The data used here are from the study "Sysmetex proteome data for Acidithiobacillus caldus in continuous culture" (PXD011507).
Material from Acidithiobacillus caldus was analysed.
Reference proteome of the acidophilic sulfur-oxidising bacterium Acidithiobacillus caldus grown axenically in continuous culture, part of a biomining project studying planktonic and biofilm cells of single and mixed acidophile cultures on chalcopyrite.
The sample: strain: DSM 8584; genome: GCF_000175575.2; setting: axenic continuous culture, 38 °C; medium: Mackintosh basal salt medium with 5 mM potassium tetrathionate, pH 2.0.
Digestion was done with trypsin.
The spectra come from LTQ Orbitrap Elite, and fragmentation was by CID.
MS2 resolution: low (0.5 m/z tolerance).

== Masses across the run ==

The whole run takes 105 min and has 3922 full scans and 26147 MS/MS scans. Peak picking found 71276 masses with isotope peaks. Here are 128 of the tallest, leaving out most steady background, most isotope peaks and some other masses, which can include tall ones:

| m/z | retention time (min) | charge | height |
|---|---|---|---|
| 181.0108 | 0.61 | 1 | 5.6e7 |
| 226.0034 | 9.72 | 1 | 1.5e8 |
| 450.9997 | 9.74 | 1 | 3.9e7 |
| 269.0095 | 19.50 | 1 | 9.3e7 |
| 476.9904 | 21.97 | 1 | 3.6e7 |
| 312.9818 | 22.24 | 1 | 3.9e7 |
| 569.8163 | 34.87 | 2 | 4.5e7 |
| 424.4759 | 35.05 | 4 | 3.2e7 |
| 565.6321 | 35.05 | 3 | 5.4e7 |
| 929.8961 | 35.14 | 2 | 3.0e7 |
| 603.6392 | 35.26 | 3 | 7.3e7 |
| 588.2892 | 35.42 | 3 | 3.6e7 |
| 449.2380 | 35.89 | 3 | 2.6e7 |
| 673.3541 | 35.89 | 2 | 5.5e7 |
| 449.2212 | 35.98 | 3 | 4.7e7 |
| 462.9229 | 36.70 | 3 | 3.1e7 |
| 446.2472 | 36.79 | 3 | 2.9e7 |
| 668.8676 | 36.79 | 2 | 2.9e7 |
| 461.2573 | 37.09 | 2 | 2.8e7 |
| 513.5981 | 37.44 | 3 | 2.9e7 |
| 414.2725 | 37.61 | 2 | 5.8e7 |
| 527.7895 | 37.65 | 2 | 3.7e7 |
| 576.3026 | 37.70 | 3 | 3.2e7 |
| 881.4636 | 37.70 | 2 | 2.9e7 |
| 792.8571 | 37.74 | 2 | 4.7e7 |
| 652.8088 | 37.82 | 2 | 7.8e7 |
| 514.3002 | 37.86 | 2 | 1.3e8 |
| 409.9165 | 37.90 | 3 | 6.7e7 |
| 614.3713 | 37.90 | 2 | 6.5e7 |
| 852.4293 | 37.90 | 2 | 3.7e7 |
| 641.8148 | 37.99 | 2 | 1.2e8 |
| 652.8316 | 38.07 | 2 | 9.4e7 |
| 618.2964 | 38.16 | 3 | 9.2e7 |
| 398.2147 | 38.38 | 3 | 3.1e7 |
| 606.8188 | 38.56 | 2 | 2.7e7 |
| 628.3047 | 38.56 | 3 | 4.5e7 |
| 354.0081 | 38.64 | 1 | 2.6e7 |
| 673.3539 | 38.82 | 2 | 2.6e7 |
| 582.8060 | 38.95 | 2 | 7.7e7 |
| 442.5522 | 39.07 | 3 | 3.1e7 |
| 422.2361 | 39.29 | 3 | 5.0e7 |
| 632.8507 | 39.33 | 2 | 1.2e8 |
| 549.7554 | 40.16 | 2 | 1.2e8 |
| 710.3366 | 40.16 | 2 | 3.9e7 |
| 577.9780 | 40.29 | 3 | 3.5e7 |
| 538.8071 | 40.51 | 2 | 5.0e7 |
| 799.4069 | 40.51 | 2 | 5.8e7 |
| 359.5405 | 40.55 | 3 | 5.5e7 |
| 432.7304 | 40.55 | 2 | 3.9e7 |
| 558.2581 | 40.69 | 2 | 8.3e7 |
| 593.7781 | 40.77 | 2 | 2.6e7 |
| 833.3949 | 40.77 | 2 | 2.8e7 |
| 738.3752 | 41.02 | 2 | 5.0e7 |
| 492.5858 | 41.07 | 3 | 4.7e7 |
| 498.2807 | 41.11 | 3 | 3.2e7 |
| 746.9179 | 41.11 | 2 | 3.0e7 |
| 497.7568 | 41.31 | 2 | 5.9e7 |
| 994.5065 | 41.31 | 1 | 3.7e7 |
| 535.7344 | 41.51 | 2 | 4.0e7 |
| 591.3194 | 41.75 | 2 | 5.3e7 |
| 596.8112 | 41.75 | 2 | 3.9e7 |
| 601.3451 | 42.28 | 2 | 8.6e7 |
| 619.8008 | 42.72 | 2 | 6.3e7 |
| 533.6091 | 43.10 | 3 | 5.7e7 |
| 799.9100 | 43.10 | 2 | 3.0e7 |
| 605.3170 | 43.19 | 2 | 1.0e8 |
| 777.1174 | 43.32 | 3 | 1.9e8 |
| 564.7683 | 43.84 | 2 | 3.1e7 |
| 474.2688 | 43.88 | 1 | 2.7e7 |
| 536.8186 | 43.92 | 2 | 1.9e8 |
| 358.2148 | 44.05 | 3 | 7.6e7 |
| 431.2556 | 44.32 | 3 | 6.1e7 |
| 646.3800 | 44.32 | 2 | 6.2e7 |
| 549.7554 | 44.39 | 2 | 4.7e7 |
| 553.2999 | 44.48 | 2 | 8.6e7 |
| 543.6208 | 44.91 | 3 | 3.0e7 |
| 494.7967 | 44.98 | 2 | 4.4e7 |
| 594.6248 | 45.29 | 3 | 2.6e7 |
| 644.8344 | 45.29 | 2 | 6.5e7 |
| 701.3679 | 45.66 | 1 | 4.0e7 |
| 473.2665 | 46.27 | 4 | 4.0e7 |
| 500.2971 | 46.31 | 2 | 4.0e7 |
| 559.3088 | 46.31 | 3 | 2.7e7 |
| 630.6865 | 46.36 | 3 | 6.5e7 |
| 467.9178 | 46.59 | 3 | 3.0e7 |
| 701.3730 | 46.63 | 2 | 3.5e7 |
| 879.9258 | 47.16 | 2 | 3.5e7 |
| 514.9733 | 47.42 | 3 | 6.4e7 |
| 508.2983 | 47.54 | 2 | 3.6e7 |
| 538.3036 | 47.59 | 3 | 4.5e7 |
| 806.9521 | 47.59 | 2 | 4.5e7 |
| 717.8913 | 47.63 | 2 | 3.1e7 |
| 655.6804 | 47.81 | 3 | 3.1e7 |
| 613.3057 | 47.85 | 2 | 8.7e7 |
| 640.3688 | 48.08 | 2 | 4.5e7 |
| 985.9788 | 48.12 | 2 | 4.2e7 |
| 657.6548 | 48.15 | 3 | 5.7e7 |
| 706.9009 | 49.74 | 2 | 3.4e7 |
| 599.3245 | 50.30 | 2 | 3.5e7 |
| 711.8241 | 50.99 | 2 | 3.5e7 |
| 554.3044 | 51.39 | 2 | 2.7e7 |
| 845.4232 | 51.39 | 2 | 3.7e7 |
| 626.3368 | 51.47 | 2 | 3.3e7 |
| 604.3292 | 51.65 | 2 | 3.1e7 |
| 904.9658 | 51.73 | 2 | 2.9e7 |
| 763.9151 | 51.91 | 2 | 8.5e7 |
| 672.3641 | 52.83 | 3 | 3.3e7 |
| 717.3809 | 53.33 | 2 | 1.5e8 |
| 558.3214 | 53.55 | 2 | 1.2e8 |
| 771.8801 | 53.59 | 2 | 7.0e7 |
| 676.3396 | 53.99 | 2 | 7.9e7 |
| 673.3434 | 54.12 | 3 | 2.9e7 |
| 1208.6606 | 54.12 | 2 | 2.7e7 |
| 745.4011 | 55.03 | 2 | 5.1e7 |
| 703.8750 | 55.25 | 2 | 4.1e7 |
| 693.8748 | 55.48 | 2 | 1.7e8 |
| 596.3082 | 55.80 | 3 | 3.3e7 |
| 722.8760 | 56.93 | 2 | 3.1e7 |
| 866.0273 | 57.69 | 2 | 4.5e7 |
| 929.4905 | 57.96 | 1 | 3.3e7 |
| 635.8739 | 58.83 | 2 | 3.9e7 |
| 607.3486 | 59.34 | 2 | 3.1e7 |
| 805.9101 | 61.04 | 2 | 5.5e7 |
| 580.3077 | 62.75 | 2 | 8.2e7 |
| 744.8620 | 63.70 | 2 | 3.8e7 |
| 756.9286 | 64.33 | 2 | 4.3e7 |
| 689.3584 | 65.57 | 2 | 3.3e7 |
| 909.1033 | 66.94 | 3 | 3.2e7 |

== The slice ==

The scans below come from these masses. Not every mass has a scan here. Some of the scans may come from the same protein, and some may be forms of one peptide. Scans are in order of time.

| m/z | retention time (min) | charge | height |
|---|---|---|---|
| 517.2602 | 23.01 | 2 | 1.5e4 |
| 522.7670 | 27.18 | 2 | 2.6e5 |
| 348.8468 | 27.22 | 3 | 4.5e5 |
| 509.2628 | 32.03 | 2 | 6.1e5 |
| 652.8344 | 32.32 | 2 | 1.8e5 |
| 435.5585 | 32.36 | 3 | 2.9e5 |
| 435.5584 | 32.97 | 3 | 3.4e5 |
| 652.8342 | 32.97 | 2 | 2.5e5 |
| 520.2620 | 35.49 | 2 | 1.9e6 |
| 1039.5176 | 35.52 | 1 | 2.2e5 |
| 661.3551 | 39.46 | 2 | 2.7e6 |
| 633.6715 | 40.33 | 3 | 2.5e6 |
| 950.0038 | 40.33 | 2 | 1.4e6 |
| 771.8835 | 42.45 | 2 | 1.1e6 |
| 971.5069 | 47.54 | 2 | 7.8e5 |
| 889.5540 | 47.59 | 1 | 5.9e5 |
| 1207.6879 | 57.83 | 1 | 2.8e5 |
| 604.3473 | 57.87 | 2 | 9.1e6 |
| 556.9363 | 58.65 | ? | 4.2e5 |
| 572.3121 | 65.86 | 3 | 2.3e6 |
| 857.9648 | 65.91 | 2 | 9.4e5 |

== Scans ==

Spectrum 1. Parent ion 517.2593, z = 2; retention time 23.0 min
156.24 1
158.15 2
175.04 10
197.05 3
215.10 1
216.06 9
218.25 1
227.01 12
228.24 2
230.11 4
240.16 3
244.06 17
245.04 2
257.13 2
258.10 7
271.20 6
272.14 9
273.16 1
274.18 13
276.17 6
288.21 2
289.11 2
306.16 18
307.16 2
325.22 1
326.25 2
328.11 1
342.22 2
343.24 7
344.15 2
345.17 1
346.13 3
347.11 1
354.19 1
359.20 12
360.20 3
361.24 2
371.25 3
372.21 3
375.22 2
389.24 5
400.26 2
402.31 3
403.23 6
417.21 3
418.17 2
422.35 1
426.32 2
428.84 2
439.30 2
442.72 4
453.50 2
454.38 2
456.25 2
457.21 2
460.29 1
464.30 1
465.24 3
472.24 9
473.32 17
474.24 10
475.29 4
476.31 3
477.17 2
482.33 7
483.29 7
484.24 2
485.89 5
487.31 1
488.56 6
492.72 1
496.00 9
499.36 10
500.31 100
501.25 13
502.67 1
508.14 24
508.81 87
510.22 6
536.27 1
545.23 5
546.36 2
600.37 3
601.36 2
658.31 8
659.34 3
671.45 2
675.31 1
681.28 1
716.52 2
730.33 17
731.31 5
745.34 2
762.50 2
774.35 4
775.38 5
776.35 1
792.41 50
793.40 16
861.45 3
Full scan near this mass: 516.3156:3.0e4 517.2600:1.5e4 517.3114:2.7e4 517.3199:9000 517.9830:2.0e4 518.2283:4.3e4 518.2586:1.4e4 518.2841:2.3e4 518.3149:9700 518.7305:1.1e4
First choice: QSM[+15.9949]AQLSPR - very strong, 99%
Source protein: Alpha-glucan phosphorylase (BAE27_13410, A0A1E7YJX5)
What each peak is: y1 (175.04), y2 (272.14), y3 (359.20), y4 (472.24), y5 (600.37), b2 (216.06), b3-NH3 (346.13), b4-NH3 (417.21), b5-NH3 (545.23), b6-NH3 (658.31), b7-NH3 (745.34), prec-H2O++ (508.14), y3 isotope (360.20), b5-NH3 isotope (546.36), b6-NH3 isotope (659.34)

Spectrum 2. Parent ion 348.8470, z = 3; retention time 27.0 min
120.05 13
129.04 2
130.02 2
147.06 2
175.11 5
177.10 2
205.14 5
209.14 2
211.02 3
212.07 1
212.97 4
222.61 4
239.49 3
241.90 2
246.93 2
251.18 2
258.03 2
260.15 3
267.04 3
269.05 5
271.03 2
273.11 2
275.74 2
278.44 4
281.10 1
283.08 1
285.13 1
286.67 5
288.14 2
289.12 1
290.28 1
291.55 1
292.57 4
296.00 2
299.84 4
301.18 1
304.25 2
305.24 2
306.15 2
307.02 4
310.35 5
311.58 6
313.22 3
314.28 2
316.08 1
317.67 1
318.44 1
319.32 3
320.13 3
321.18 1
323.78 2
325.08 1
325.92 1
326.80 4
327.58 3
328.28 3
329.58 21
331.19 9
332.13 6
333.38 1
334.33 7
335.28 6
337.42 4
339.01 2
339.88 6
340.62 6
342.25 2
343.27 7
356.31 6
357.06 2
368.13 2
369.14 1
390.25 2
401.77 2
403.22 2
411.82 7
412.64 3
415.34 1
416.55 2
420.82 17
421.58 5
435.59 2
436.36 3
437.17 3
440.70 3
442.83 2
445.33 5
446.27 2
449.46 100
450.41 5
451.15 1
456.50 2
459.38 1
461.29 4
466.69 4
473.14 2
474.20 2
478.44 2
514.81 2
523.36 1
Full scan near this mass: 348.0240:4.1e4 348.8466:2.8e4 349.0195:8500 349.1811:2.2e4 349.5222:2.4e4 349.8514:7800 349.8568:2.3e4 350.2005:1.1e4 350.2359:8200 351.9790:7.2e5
First choice: FGELHAQSR - very strong, 99%
Source protein: Alpha-glucan phosphorylase (BAE27_13410, A0A1E7YJX5)
What each peak is: y1 (175.11), y4 (461.29), y7++ (420.82), y8++ (449.46), b2 (205.14), imm. F (120.05)

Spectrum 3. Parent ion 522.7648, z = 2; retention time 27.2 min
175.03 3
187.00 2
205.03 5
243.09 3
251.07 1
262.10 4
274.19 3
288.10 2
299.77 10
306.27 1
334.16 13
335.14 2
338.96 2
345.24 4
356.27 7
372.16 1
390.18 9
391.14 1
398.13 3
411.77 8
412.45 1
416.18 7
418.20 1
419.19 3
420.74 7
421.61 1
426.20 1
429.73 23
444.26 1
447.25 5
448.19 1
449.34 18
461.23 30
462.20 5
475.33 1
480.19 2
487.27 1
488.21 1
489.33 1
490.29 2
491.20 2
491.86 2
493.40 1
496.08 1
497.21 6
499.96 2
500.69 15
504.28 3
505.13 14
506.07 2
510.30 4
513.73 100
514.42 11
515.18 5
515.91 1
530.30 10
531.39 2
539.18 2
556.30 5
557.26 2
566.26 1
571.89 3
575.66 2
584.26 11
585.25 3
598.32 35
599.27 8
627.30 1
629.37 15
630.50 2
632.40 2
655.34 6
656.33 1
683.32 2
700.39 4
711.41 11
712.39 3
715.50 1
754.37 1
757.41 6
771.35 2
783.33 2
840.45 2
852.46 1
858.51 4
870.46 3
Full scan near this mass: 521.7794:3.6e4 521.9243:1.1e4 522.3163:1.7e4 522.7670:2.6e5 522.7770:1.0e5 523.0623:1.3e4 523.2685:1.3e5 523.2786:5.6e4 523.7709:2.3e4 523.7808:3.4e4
The same neutral mass as scan 2, at another charge and at about the same time. The peaks in common include that scan's b2, y1, y4, y7++ and y8++.
First choice: FGELHAQSR - very strong, 99%
Source protein: Alpha-glucan phosphorylase (BAE27_13410, A0A1E7YJX5)
What each peak is: y1 (175.03), y2 (262.10), y3 (390.18), y4 (461.23), y5 (598.32), y5++ (299.77), y6 (711.41), y6++ (356.27), y7++ (420.74), y8++ (449.34), b2 (205.03), b3 (334.16), b4 (447.25), b5 (584.26), b6 (655.34), b8 (870.46), y7-H2O++ (411.77), a4 (419.19), a5 (556.30), prec-H2O++ (513.73), y3 isotope (391.14), b4 isotope (448.19), y4 isotope (462.20), b5 isotope (585.25), y5 isotope (599.27), b6 isotope (656.33), y6 isotope (712.39)

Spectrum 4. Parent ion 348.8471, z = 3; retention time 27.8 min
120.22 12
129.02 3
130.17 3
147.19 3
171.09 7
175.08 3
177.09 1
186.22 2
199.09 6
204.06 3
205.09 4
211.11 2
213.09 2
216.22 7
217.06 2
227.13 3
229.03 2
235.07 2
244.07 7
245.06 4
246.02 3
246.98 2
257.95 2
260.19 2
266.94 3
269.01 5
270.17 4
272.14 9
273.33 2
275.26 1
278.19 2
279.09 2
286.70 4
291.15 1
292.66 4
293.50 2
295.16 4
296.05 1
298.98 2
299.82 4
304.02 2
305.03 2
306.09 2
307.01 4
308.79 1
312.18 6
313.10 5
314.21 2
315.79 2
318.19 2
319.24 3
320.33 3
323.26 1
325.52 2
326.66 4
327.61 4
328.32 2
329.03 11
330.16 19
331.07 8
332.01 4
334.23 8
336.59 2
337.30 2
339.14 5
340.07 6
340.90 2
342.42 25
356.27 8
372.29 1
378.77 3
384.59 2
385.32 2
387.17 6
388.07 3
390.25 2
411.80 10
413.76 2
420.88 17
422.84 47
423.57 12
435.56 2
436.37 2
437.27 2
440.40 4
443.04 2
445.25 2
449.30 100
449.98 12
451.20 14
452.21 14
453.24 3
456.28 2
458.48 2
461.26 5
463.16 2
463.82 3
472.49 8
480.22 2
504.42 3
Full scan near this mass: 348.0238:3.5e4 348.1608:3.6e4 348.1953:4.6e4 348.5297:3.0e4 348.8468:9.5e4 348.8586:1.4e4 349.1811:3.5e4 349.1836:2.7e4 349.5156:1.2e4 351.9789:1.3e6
Same precursor as scan 2. Shared peaks include that scan's b2, y1, y4, y7++ and y8++.
First choice: FGELHAQSR - very strong, 99%
Source protein: Alpha-glucan phosphorylase (BAE27_13410, A0A1E7YJX5)
What each peak is: y1 (175.08), y4 (461.26), y6++ (356.27), y7++ (420.88), y8++ (449.30), b2 (205.09), b3 (334.23), y7-H2O++ (411.80), imm. F (120.22)

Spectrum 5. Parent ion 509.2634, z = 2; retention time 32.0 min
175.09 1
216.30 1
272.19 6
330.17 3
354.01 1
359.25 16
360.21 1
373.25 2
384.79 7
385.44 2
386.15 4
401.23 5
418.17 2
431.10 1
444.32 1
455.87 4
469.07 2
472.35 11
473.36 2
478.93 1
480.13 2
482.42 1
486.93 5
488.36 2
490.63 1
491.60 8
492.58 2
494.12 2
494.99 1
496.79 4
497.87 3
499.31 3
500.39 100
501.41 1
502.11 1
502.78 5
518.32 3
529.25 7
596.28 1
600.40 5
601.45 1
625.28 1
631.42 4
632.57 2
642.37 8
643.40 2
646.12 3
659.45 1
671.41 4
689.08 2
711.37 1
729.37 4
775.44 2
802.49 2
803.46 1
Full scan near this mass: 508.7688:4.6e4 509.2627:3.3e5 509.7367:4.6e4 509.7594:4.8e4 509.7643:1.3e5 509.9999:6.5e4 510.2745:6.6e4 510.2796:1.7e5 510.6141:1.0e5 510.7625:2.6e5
Relative to scan 1, the neutral mass is about 15.99 Da lighter. Shared peaks include scan 1's y2, y3, y4 and y5.
First choice: QSMAQLSPR - very strong, 99%
Source protein: Alpha-glucan phosphorylase (BAE27_13410, A0A1E7YJX5)
What each peak is: y2 (272.19), y3 (359.25), y4 (472.35), y5 (600.40), y6 (671.41), y7 (802.49), b4 (418.17), b3-NH3 (330.17), b4-NH3 (401.23), b5-NH3 (529.25), b6-NH3 (642.37), b7-NH3 (729.37), a5 (518.32), a6 (631.42), prec-H2O++ (500.39), y3 isotope (360.21), y4 isotope (473.36), y5 isotope (601.45), b6-NH3 isotope (643.40), y7 isotope (803.46)

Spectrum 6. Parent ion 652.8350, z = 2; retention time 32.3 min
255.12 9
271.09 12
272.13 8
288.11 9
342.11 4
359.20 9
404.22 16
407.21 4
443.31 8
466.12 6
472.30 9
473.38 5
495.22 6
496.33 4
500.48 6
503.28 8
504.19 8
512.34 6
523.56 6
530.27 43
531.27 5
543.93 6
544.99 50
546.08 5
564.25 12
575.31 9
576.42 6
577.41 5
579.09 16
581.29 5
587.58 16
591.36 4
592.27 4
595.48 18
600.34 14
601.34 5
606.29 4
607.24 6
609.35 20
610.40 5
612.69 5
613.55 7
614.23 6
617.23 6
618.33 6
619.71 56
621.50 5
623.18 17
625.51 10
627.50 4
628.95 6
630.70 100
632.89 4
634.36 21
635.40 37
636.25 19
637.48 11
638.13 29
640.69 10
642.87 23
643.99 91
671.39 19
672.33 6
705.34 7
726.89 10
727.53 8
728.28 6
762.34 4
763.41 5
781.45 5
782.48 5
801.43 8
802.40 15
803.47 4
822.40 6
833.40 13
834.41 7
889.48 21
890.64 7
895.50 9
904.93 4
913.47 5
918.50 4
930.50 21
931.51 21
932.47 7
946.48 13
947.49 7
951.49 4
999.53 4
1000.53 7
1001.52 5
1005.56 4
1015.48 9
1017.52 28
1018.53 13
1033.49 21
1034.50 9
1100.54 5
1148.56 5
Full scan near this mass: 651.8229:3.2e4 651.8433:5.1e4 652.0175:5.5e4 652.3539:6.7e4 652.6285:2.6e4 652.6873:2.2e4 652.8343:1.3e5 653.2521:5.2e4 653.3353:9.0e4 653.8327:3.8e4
Compared with scan 5, this peptide measures about 287.14 Da heavier. Recurring here: scan 5's y3, y4, y5, y6 and y7. Shifted by that mass: scan 5's b4 to 705.34 (b6 here).
First choice: MRQSMAQLSPR - very strong, 99%
Source protein: Alpha-glucan phosphorylase (BAE27_13410, A0A1E7YJX5)
What each peak is: y3 (359.20), y4 (472.30), y5 (600.34), y6 (671.39), y7 (802.40), y8 (889.48), y9 (1017.52), y10++ (587.58), b2 (288.11), b4 (503.28), b5 (634.36), b6 (705.34), b7 (833.40), b8 (946.48), b9 (1033.49), y2-NH3 (255.12), y9-H2O (999.53), y9-NH3 (1000.53), b2-NH3 (271.09), b5-NH3 (617.23), b9-H2O (1015.48), a5 (606.29), a8 (918.50), prec-H2O++ (643.99), y5 isotope (601.34), y6 isotope (672.33), y7 isotope (803.47), b7 isotope (834.41), y8 isotope (890.64), b8 isotope (947.49), y9-NH3 isotope (1001.52), y9 isotope (1018.53), b9 isotope (1034.50)

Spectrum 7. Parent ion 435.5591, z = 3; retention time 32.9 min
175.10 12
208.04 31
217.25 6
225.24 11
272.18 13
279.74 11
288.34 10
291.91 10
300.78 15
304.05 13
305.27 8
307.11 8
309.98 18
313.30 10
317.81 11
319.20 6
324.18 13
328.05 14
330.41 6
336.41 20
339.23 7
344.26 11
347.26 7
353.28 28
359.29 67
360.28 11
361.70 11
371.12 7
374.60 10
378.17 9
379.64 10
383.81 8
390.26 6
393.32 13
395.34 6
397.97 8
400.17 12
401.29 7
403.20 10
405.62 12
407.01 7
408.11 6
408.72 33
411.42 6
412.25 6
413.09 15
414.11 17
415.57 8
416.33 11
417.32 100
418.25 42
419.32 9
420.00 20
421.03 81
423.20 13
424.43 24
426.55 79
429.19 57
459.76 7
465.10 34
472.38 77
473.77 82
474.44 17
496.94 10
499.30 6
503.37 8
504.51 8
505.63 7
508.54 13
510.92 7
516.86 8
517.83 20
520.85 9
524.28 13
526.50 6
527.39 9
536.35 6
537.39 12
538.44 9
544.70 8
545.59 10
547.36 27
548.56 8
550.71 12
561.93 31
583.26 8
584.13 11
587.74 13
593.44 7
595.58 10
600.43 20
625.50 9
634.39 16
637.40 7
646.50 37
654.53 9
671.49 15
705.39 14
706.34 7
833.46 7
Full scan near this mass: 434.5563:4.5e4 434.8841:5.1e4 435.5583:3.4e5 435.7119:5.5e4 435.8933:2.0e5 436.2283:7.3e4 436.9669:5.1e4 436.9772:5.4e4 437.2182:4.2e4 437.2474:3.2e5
The same neutral mass as scan 6, at another charge. The peaks in common include scan 6's b4, b5, b6, b7, y3, y4, y5 and y6.
First choice: MRQSMAQLSPR - very strong, 99%
Source protein: Alpha-glucan phosphorylase (BAE27_13410, A0A1E7YJX5)
What each peak is: y2 (272.18), y3 (359.29), y4 (472.38), y5 (600.43), y5++ (300.78), y6 (671.49), y6++ (336.41), b3 (416.33), b4 (503.37), b5 (634.39), b5++ (317.81), b6 (705.39), b6++ (353.28), b7 (833.46), b7++ (417.32), b8++ (473.77), y3 isotope (360.28), b6 isotope (706.34)

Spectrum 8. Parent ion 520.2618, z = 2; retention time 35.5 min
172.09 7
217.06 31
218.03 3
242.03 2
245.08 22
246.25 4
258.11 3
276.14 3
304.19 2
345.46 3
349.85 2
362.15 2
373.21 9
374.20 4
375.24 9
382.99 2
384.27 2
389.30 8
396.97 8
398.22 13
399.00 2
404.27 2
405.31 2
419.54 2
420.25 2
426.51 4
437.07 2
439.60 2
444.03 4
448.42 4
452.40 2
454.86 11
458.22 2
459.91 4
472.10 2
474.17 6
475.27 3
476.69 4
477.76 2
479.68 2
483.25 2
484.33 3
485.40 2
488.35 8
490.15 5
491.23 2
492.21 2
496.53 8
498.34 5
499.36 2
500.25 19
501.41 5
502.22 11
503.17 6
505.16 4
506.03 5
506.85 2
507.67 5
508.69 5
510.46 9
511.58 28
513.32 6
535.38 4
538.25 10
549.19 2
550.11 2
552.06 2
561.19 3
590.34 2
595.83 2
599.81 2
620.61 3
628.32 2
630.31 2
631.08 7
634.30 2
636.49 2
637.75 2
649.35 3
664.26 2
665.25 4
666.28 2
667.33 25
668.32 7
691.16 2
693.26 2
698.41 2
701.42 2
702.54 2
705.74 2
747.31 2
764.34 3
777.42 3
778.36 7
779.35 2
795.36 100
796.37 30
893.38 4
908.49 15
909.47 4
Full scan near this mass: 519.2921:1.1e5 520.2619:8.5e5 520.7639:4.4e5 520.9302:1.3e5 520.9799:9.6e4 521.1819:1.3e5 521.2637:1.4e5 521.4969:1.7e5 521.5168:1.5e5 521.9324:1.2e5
First choice: MLQEYVEK - very strong, 99%
Source protein: Alpha-glucan phosphorylase (BAE27_13410, A0A1E7YJX5)
What each peak is: y2 (276.14), y3 (375.24), y4 (538.25), y5 (667.33), y6 (795.36), y6++ (398.22), y7 (908.49), y7++ (454.86), b2 (245.08), b3 (373.21), b4 (502.22), b5 (665.25), b6 (764.34), b7 (893.38), y2-H2O (258.11), y5-H2O (649.35), y6-H2O (777.42), y6-NH3 (778.36), b6-NH3 (747.31), a2 (217.06), prec-H2O++ (511.58), b5 isotope (666.28), y5 isotope (668.32), y6-NH3 isotope (779.35), y6 isotope (796.37), y7 isotope (909.47)

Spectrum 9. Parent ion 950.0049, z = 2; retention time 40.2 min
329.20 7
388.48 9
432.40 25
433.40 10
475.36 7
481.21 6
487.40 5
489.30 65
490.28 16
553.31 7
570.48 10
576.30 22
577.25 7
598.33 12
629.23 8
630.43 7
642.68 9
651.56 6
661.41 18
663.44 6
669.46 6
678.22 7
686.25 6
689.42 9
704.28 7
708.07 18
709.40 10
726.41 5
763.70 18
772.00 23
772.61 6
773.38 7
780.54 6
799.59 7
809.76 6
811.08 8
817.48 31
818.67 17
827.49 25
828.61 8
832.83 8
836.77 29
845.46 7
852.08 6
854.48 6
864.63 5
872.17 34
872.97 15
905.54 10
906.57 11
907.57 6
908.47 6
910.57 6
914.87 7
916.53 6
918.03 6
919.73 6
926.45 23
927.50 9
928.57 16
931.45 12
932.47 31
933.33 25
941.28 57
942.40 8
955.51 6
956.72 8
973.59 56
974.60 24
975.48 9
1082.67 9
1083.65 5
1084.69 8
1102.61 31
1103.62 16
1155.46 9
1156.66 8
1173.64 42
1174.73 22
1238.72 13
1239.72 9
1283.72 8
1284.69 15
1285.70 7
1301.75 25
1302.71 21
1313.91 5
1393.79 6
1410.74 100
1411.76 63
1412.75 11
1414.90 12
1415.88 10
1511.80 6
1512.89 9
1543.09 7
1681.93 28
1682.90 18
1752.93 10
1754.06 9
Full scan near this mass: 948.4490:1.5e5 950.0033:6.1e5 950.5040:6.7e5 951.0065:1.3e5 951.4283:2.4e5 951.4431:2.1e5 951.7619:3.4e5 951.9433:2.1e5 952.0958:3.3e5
First choice: GVAEQLQAEGVRGDTGIAK - very strong, 99%
Source protein: Aspartokinase (BAE30_16440, A0A1E7YRP5)
What each peak is: y5 (489.30), y7 (661.41), y8 (817.48), y9 (916.53), y10 (973.59), y10++ (487.40), y11 (1102.61), y12 (1173.64), y13 (1301.75), y13++ (651.56), y14 (1414.90), y14++ (708.07), y15++ (772.00), y17++ (872.17), b6 (598.33), b7 (726.41), b9 (926.45), b11 (1082.67), b12 (1238.72), b14 (1410.74), b15 (1511.80), b17 (1681.93), b18 (1752.93), y8-H2O (799.59), y11-H2O (1084.69), y13-H2O (1283.72), y13-NH3 (1284.69), y16-H2O++ (827.49), b7-NH3 (709.40), b8-NH3 (780.54), b9-H2O (908.47), b14-NH3 (1393.79), a4 (329.20), prec-H2O++ (941.28), y5 isotope (490.28), y8 isotope (818.67), b9 isotope (927.50), y10 isotope (974.60), b11 isotope (1083.65), y11 isotope (1103.62), y12 isotope (1174.73), b12 isotope (1239.72), y13-NH3 isotope (1285.70), y13 isotope (1302.71), b14 isotope (1411.76), y14 isotope (1415.88), b17 isotope (1682.90), b18 isotope (1754.06)

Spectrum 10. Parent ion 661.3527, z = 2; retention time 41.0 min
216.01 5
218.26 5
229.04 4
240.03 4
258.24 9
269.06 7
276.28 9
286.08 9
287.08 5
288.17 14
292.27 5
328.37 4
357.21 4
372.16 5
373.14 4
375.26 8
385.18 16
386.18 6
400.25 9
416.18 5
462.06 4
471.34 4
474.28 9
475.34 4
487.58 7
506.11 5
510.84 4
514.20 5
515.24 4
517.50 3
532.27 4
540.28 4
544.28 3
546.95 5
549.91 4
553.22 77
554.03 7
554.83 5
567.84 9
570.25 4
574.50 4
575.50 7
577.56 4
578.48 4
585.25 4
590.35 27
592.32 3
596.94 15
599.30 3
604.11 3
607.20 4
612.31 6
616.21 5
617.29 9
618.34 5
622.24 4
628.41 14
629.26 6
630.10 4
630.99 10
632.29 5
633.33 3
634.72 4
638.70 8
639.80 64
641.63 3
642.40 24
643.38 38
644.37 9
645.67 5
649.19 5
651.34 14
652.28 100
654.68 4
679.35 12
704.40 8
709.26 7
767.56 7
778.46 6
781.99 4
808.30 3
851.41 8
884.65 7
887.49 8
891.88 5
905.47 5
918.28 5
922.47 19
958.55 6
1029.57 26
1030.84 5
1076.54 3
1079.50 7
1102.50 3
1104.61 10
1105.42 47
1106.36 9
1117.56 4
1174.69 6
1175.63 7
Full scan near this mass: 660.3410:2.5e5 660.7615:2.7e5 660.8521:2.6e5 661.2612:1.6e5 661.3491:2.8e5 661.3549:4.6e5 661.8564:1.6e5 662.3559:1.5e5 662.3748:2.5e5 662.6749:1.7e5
First choice: [+43.0058]-VSGIAFSRNEAK - strong, 85%
Source protein: Aspartokinase (BAE30_16440, A0A1E7YRP5)
What each peak is: y2 (218.26), y5 (617.29), y6 (704.40), y7 (851.41), y8 (922.47), b4 (400.25), b5 (471.34), b10 (1104.61), b10++ (553.22), b11 (1175.63), y5-H2O (599.30), y8-NH3 (905.47), b3-H2O (269.06), b9-NH3 (958.55), a4 (372.16), y11++ or a6 (590.35), prec-H2O++ (652.28)

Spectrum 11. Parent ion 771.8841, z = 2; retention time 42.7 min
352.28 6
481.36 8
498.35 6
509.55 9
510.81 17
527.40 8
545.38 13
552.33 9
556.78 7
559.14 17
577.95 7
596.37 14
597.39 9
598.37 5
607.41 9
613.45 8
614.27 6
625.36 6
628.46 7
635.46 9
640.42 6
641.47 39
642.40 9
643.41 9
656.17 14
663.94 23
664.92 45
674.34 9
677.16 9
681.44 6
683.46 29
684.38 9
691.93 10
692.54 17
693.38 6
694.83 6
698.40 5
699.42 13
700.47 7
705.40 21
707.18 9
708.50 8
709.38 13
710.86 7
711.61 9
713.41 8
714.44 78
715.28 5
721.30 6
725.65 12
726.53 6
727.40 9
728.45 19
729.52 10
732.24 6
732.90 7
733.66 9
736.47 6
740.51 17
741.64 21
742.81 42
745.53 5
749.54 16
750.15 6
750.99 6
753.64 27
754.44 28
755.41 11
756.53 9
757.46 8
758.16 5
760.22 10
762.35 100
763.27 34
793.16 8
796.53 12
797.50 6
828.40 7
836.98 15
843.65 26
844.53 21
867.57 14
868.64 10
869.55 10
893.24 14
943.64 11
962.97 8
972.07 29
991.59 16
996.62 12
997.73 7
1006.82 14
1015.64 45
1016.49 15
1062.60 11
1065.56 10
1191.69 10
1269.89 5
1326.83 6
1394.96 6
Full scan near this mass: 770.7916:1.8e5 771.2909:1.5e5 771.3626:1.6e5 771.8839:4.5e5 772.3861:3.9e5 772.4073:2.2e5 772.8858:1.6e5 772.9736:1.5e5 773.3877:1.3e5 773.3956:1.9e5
First choice: TLHEAFGLERGDTP - very strong, 99%
Source protein: Aspartokinase (BAE30_16440, A0A1E7YRP5)
What each peak is: y5 (545.38), y6 (674.34), y9 (991.59), y10 (1062.60), y11 (1191.69), y11++ (596.37), y12++ (664.92), b3 (352.28), b4 (481.36), b5 (552.33), b6 (699.42), b12 (1326.83), b13++ (714.44), y5-H2O (527.40), b6-H2O (681.44), b6 isotope (700.47)

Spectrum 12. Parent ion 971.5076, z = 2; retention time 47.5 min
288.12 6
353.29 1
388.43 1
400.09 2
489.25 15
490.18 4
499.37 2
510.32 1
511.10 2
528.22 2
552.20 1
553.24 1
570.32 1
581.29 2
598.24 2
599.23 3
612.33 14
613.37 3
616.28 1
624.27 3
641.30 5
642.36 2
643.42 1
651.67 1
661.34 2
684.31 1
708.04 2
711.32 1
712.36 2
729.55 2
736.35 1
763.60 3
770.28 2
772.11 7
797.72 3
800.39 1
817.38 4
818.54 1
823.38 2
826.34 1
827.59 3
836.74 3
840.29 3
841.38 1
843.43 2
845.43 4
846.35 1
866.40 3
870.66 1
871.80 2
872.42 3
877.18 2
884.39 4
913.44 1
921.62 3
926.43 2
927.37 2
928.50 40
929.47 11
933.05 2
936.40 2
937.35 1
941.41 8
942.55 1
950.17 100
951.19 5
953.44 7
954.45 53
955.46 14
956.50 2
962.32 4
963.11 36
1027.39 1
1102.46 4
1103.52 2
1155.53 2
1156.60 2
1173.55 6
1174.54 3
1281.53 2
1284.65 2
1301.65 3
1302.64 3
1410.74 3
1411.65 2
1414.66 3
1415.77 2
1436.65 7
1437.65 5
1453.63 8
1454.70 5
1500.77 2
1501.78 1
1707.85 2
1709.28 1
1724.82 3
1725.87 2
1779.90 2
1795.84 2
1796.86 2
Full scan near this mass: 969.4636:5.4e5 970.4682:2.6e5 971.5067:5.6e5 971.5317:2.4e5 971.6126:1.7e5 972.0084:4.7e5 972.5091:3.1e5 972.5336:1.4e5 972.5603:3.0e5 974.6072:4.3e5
Compared with scan 9, this peptide measures about 43.01 Da heavier. Recurring here: scan 9's y5, y7, y8, y11, y12, y13 and y14. Moved by the same mass: scan 9's b6 to 641.30, b14 to 1453.63, b18 to 1795.84.
First choice: [+43.0058]-GVAEQLQAEGVRGDTGIAK - moderate, 75%
Source protein: Aspartokinase (BAE30_16440, A0A1E7YRP5), if the peptide is right
What each peak is: y5 (489.25), y7 (661.34), y8 (817.38), y11 (1102.46), y12 (1173.55), y13 (1301.65), y14 (1414.66), y18++ (921.62), b4 (400.09), b6 (641.30), b8 (840.29), b14 (1453.63), b18 (1795.84), y13-NH3 (1284.65), b6-NH3 (624.27), b14-NH3 (1436.65), a9 (941.41), y5 isotope (490.18), b6 isotope (642.36), y8 isotope (818.54), b8 isotope (841.38), y11 isotope (1103.52), y12 isotope (1174.54), y13 isotope (1302.64), y14 isotope (1415.77), b14-NH3 isotope (1437.65), b14 isotope (1454.70), b18 isotope (1796.86)

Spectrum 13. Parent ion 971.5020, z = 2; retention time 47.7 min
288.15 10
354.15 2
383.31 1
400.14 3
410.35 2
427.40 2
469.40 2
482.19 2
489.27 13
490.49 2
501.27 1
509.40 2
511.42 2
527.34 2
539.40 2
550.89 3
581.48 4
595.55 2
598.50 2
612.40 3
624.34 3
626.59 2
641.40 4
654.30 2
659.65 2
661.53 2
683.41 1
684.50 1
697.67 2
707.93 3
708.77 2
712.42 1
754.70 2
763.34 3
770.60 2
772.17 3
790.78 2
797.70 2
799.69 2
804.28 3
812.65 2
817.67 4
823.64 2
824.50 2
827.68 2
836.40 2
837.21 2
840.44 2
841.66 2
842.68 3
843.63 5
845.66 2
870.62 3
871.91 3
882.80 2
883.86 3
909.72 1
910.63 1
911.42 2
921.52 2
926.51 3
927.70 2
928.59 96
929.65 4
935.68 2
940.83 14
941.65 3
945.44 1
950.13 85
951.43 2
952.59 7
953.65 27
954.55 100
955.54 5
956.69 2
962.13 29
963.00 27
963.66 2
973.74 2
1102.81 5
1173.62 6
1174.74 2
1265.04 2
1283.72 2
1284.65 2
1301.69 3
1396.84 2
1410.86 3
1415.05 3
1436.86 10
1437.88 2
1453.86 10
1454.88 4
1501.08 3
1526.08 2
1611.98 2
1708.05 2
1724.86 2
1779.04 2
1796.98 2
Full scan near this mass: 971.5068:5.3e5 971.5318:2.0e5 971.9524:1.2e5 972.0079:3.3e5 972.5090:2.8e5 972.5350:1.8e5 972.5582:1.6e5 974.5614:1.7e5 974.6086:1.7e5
Against scan 9, this peptide measures about 42.99 Da heavier. Recurring here: that scan's y7, y8, y10, y11, y12, y13, y14++ and y15++. Shifted by that mass: scan 9's b6 to 641.40, b14 to 1453.86.
First choice: [+43.0058]-GVAEQLQAEGVRGDTGIAK - moderate, 80%
Source protein: Aspartokinase (BAE30_16440, A0A1E7YRP5), if the peptide is right
What each peak is: y5 (489.27), y7 (661.53), y8 (817.67), y10 (973.74), y11 (1102.81), y12 (1173.62), y13 (1301.69), y14++ (707.93), y15++ (772.17), b4 (400.14), b6 (641.40), b8 (840.44), b14 (1453.86), y13-H2O (1283.72), y13-NH3 (1284.65), b6-NH3 (624.34), b9-H2O (951.43), b9-NH3 (952.59), b14-NH3 (1436.86), prec-H2O++ (962.13), y12 isotope (1174.74), b14-NH3 isotope (1437.88), b14 isotope (1454.88)

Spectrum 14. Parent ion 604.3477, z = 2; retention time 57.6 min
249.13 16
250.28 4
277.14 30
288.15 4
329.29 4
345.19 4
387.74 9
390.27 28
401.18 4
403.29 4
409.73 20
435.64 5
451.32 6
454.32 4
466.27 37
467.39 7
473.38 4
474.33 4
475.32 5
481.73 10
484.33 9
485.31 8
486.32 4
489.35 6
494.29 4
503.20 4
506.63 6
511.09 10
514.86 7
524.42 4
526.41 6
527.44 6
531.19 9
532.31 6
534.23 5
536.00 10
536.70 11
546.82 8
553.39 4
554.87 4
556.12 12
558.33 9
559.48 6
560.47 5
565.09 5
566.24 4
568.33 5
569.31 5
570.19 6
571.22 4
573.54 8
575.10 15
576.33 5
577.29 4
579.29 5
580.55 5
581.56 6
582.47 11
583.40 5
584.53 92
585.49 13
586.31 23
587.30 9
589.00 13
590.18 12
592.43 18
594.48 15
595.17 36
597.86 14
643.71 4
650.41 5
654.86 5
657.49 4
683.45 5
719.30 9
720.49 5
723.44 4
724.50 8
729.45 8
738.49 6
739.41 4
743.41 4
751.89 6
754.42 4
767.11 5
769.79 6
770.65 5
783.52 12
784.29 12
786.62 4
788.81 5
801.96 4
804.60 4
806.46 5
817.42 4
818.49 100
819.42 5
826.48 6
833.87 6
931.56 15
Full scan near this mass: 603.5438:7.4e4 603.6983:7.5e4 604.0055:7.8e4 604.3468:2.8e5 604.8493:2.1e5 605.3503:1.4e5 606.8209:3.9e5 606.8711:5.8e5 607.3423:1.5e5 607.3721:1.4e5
First choice: LYLPAAQYLR - very strong, 98%
Source protein: Alpha-glucan phosphorylase (BAE27_13410, A0A1E7YJX5)
What each peak is: y2 (288.15), y3 (451.32), y4 (579.29), y5 (650.41), y7 (818.49), y7++ (409.73), y8 (931.56), y8++ (466.27), b2 (277.14), b3 (390.27), b5 (558.33), a2 (249.13), prec-H2O++ (595.17), y7 isotope (819.42)

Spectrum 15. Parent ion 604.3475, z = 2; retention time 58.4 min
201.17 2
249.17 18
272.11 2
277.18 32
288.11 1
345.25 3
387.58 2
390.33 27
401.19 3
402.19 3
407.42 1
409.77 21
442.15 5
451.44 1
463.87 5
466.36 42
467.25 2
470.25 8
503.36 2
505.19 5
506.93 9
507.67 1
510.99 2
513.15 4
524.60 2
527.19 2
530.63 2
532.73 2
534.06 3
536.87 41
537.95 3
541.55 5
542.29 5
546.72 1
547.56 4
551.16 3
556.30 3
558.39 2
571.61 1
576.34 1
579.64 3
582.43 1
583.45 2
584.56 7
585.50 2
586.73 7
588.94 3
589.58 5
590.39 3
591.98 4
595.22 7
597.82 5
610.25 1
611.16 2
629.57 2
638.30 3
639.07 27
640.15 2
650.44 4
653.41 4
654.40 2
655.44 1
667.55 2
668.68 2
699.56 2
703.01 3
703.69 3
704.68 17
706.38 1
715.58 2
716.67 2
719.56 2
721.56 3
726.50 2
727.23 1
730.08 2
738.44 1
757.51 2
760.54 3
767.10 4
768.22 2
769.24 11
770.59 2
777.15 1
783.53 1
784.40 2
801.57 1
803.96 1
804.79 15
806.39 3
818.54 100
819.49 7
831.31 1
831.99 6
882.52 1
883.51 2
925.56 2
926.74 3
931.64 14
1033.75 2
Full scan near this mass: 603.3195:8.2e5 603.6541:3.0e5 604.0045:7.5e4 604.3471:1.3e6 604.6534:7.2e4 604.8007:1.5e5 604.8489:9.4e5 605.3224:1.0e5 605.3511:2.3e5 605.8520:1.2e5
Same precursor as scan 14. The peaks in common include scan 14's b2, b3, b5, y5, y7, y7++, y8 and y8++.
First choice: LYLPAAQYLR - very strong, 99%
Source protein: Alpha-glucan phosphorylase (BAE27_13410, A0A1E7YJX5)
What each peak is: y5 (650.44), y6 (721.56), y7 (818.54), y7++ (409.77), y8 (931.64), y8++ (466.36), b2 (277.18), b3 (390.33), b5 (558.39), b7 (757.51), a2 (249.17), y7 isotope (819.49)

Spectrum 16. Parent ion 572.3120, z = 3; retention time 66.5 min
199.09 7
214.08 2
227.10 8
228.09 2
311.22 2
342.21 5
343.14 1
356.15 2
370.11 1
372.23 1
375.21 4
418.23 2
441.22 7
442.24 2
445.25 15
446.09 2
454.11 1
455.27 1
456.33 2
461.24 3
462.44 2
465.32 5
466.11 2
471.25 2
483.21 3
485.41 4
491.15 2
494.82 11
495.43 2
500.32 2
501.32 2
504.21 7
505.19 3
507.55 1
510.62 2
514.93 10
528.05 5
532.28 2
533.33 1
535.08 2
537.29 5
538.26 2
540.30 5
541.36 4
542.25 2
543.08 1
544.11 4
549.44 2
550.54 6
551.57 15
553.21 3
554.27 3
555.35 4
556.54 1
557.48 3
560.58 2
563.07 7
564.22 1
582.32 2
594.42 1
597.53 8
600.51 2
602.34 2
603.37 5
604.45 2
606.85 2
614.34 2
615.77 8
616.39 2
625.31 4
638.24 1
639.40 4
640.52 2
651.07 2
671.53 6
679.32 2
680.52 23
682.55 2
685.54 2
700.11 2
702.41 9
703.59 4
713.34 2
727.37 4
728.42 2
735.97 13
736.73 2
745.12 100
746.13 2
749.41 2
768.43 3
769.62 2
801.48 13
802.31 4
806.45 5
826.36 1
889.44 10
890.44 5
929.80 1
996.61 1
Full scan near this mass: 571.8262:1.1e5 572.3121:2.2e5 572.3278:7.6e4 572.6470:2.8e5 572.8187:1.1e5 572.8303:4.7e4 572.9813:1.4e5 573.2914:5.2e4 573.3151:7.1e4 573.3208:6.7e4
First choice: LLEEEIVPLFYHGR - very strong, 99%
Source protein: Alpha-glucan phosphorylase (BAE27_13410, A0A1E7YJX5)
What each peak is: y7 (889.44), y7++ (445.25), y8++ (494.82), y9++ (551.57), y11++ (680.52), y12++ (745.12), y13++ (801.48), b2 (227.10), b3 (356.15), b4 (485.41), b5 (614.34), b6 (727.37), y12-H2O++ (735.97), b6 isotope (728.42), y7 isotope (890.44)

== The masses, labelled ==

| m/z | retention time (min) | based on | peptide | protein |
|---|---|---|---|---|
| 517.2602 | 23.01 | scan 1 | QSM[+15.9949]AQLSPR | Alpha-glucan phosphorylase (A0A1E7YJX5) |
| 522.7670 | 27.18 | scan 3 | FGELHAQSR | Alpha-glucan phosphorylase (A0A1E7YJX5) |
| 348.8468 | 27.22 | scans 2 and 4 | FGELHAQSR | Alpha-glucan phosphorylase (A0A1E7YJX5) |
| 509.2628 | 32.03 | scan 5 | QSMAQLSPR | Alpha-glucan phosphorylase (A0A1E7YJX5) |
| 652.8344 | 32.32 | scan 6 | MRQSMAQLSPR | Alpha-glucan phosphorylase (A0A1E7YJX5) |
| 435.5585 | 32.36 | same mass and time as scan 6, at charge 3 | MRQSMAQLSPR | Alpha-glucan phosphorylase (A0A1E7YJX5) |
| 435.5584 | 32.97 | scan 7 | MRQSMAQLSPR | Alpha-glucan phosphorylase (A0A1E7YJX5) |
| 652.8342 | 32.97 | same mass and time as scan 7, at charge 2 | MRQSMAQLSPR | Alpha-glucan phosphorylase (A0A1E7YJX5) |
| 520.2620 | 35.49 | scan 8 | MLQEYVEK | Alpha-glucan phosphorylase (A0A1E7YJX5) |
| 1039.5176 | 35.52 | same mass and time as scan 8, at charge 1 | MLQEYVEK | Alpha-glucan phosphorylase (A0A1E7YJX5) |
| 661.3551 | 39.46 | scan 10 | [+43.0058]-VSGIAFSRNEAK | Aspartokinase (A0A1E7YRP5) |
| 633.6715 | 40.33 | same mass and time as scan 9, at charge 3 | GVAEQLQAEGVRGDTGIAK | Aspartokinase (A0A1E7YRP5) |
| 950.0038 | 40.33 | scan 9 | GVAEQLQAEGVRGDTGIAK | Aspartokinase (A0A1E7YRP5) |
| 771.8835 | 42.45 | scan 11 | TLHEAFGLERGDTP | Aspartokinase (A0A1E7YRP5) |
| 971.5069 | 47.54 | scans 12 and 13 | [+43.0058]-GVAEQLQAEGVRGDTGIAK (uncertain) | Aspartokinase (A0A1E7YRP5), if the peptide is right |
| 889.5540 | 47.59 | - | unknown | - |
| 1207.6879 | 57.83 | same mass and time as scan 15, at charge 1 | LYLPAAQYLR | Alpha-glucan phosphorylase (A0A1E7YJX5) |
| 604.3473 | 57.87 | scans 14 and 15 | LYLPAAQYLR | Alpha-glucan phosphorylase (A0A1E7YJX5) |
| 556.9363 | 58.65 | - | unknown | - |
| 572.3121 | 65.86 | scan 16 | LLEEEIVPLFYHGR | Alpha-glucan phosphorylase (A0A1E7YJX5) |
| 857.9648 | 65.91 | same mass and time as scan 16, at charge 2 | LLEEEIVPLFYHGR | Alpha-glucan phosphorylase (A0A1E7YJX5) |

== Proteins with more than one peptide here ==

- Scans 1, 2, 3, 4, 5, 6, 7, 8, 14, 15 and 16: 6 peptides of Alpha-glucan phosphorylase (BAE27_13410, A0A1E7YJX5). These scans cover residues 656-669, 682-692, 698-715 and 742-750 of its 841 residues.
- Scans 9, 10 and 11: 3 peptides of Aspartokinase (BAE30_16440, A0A1E7YRP5). These scans cover residues 252-263, 323-341 and 395-408 of its 408 residues. Scans 12 and 13 may belong here too.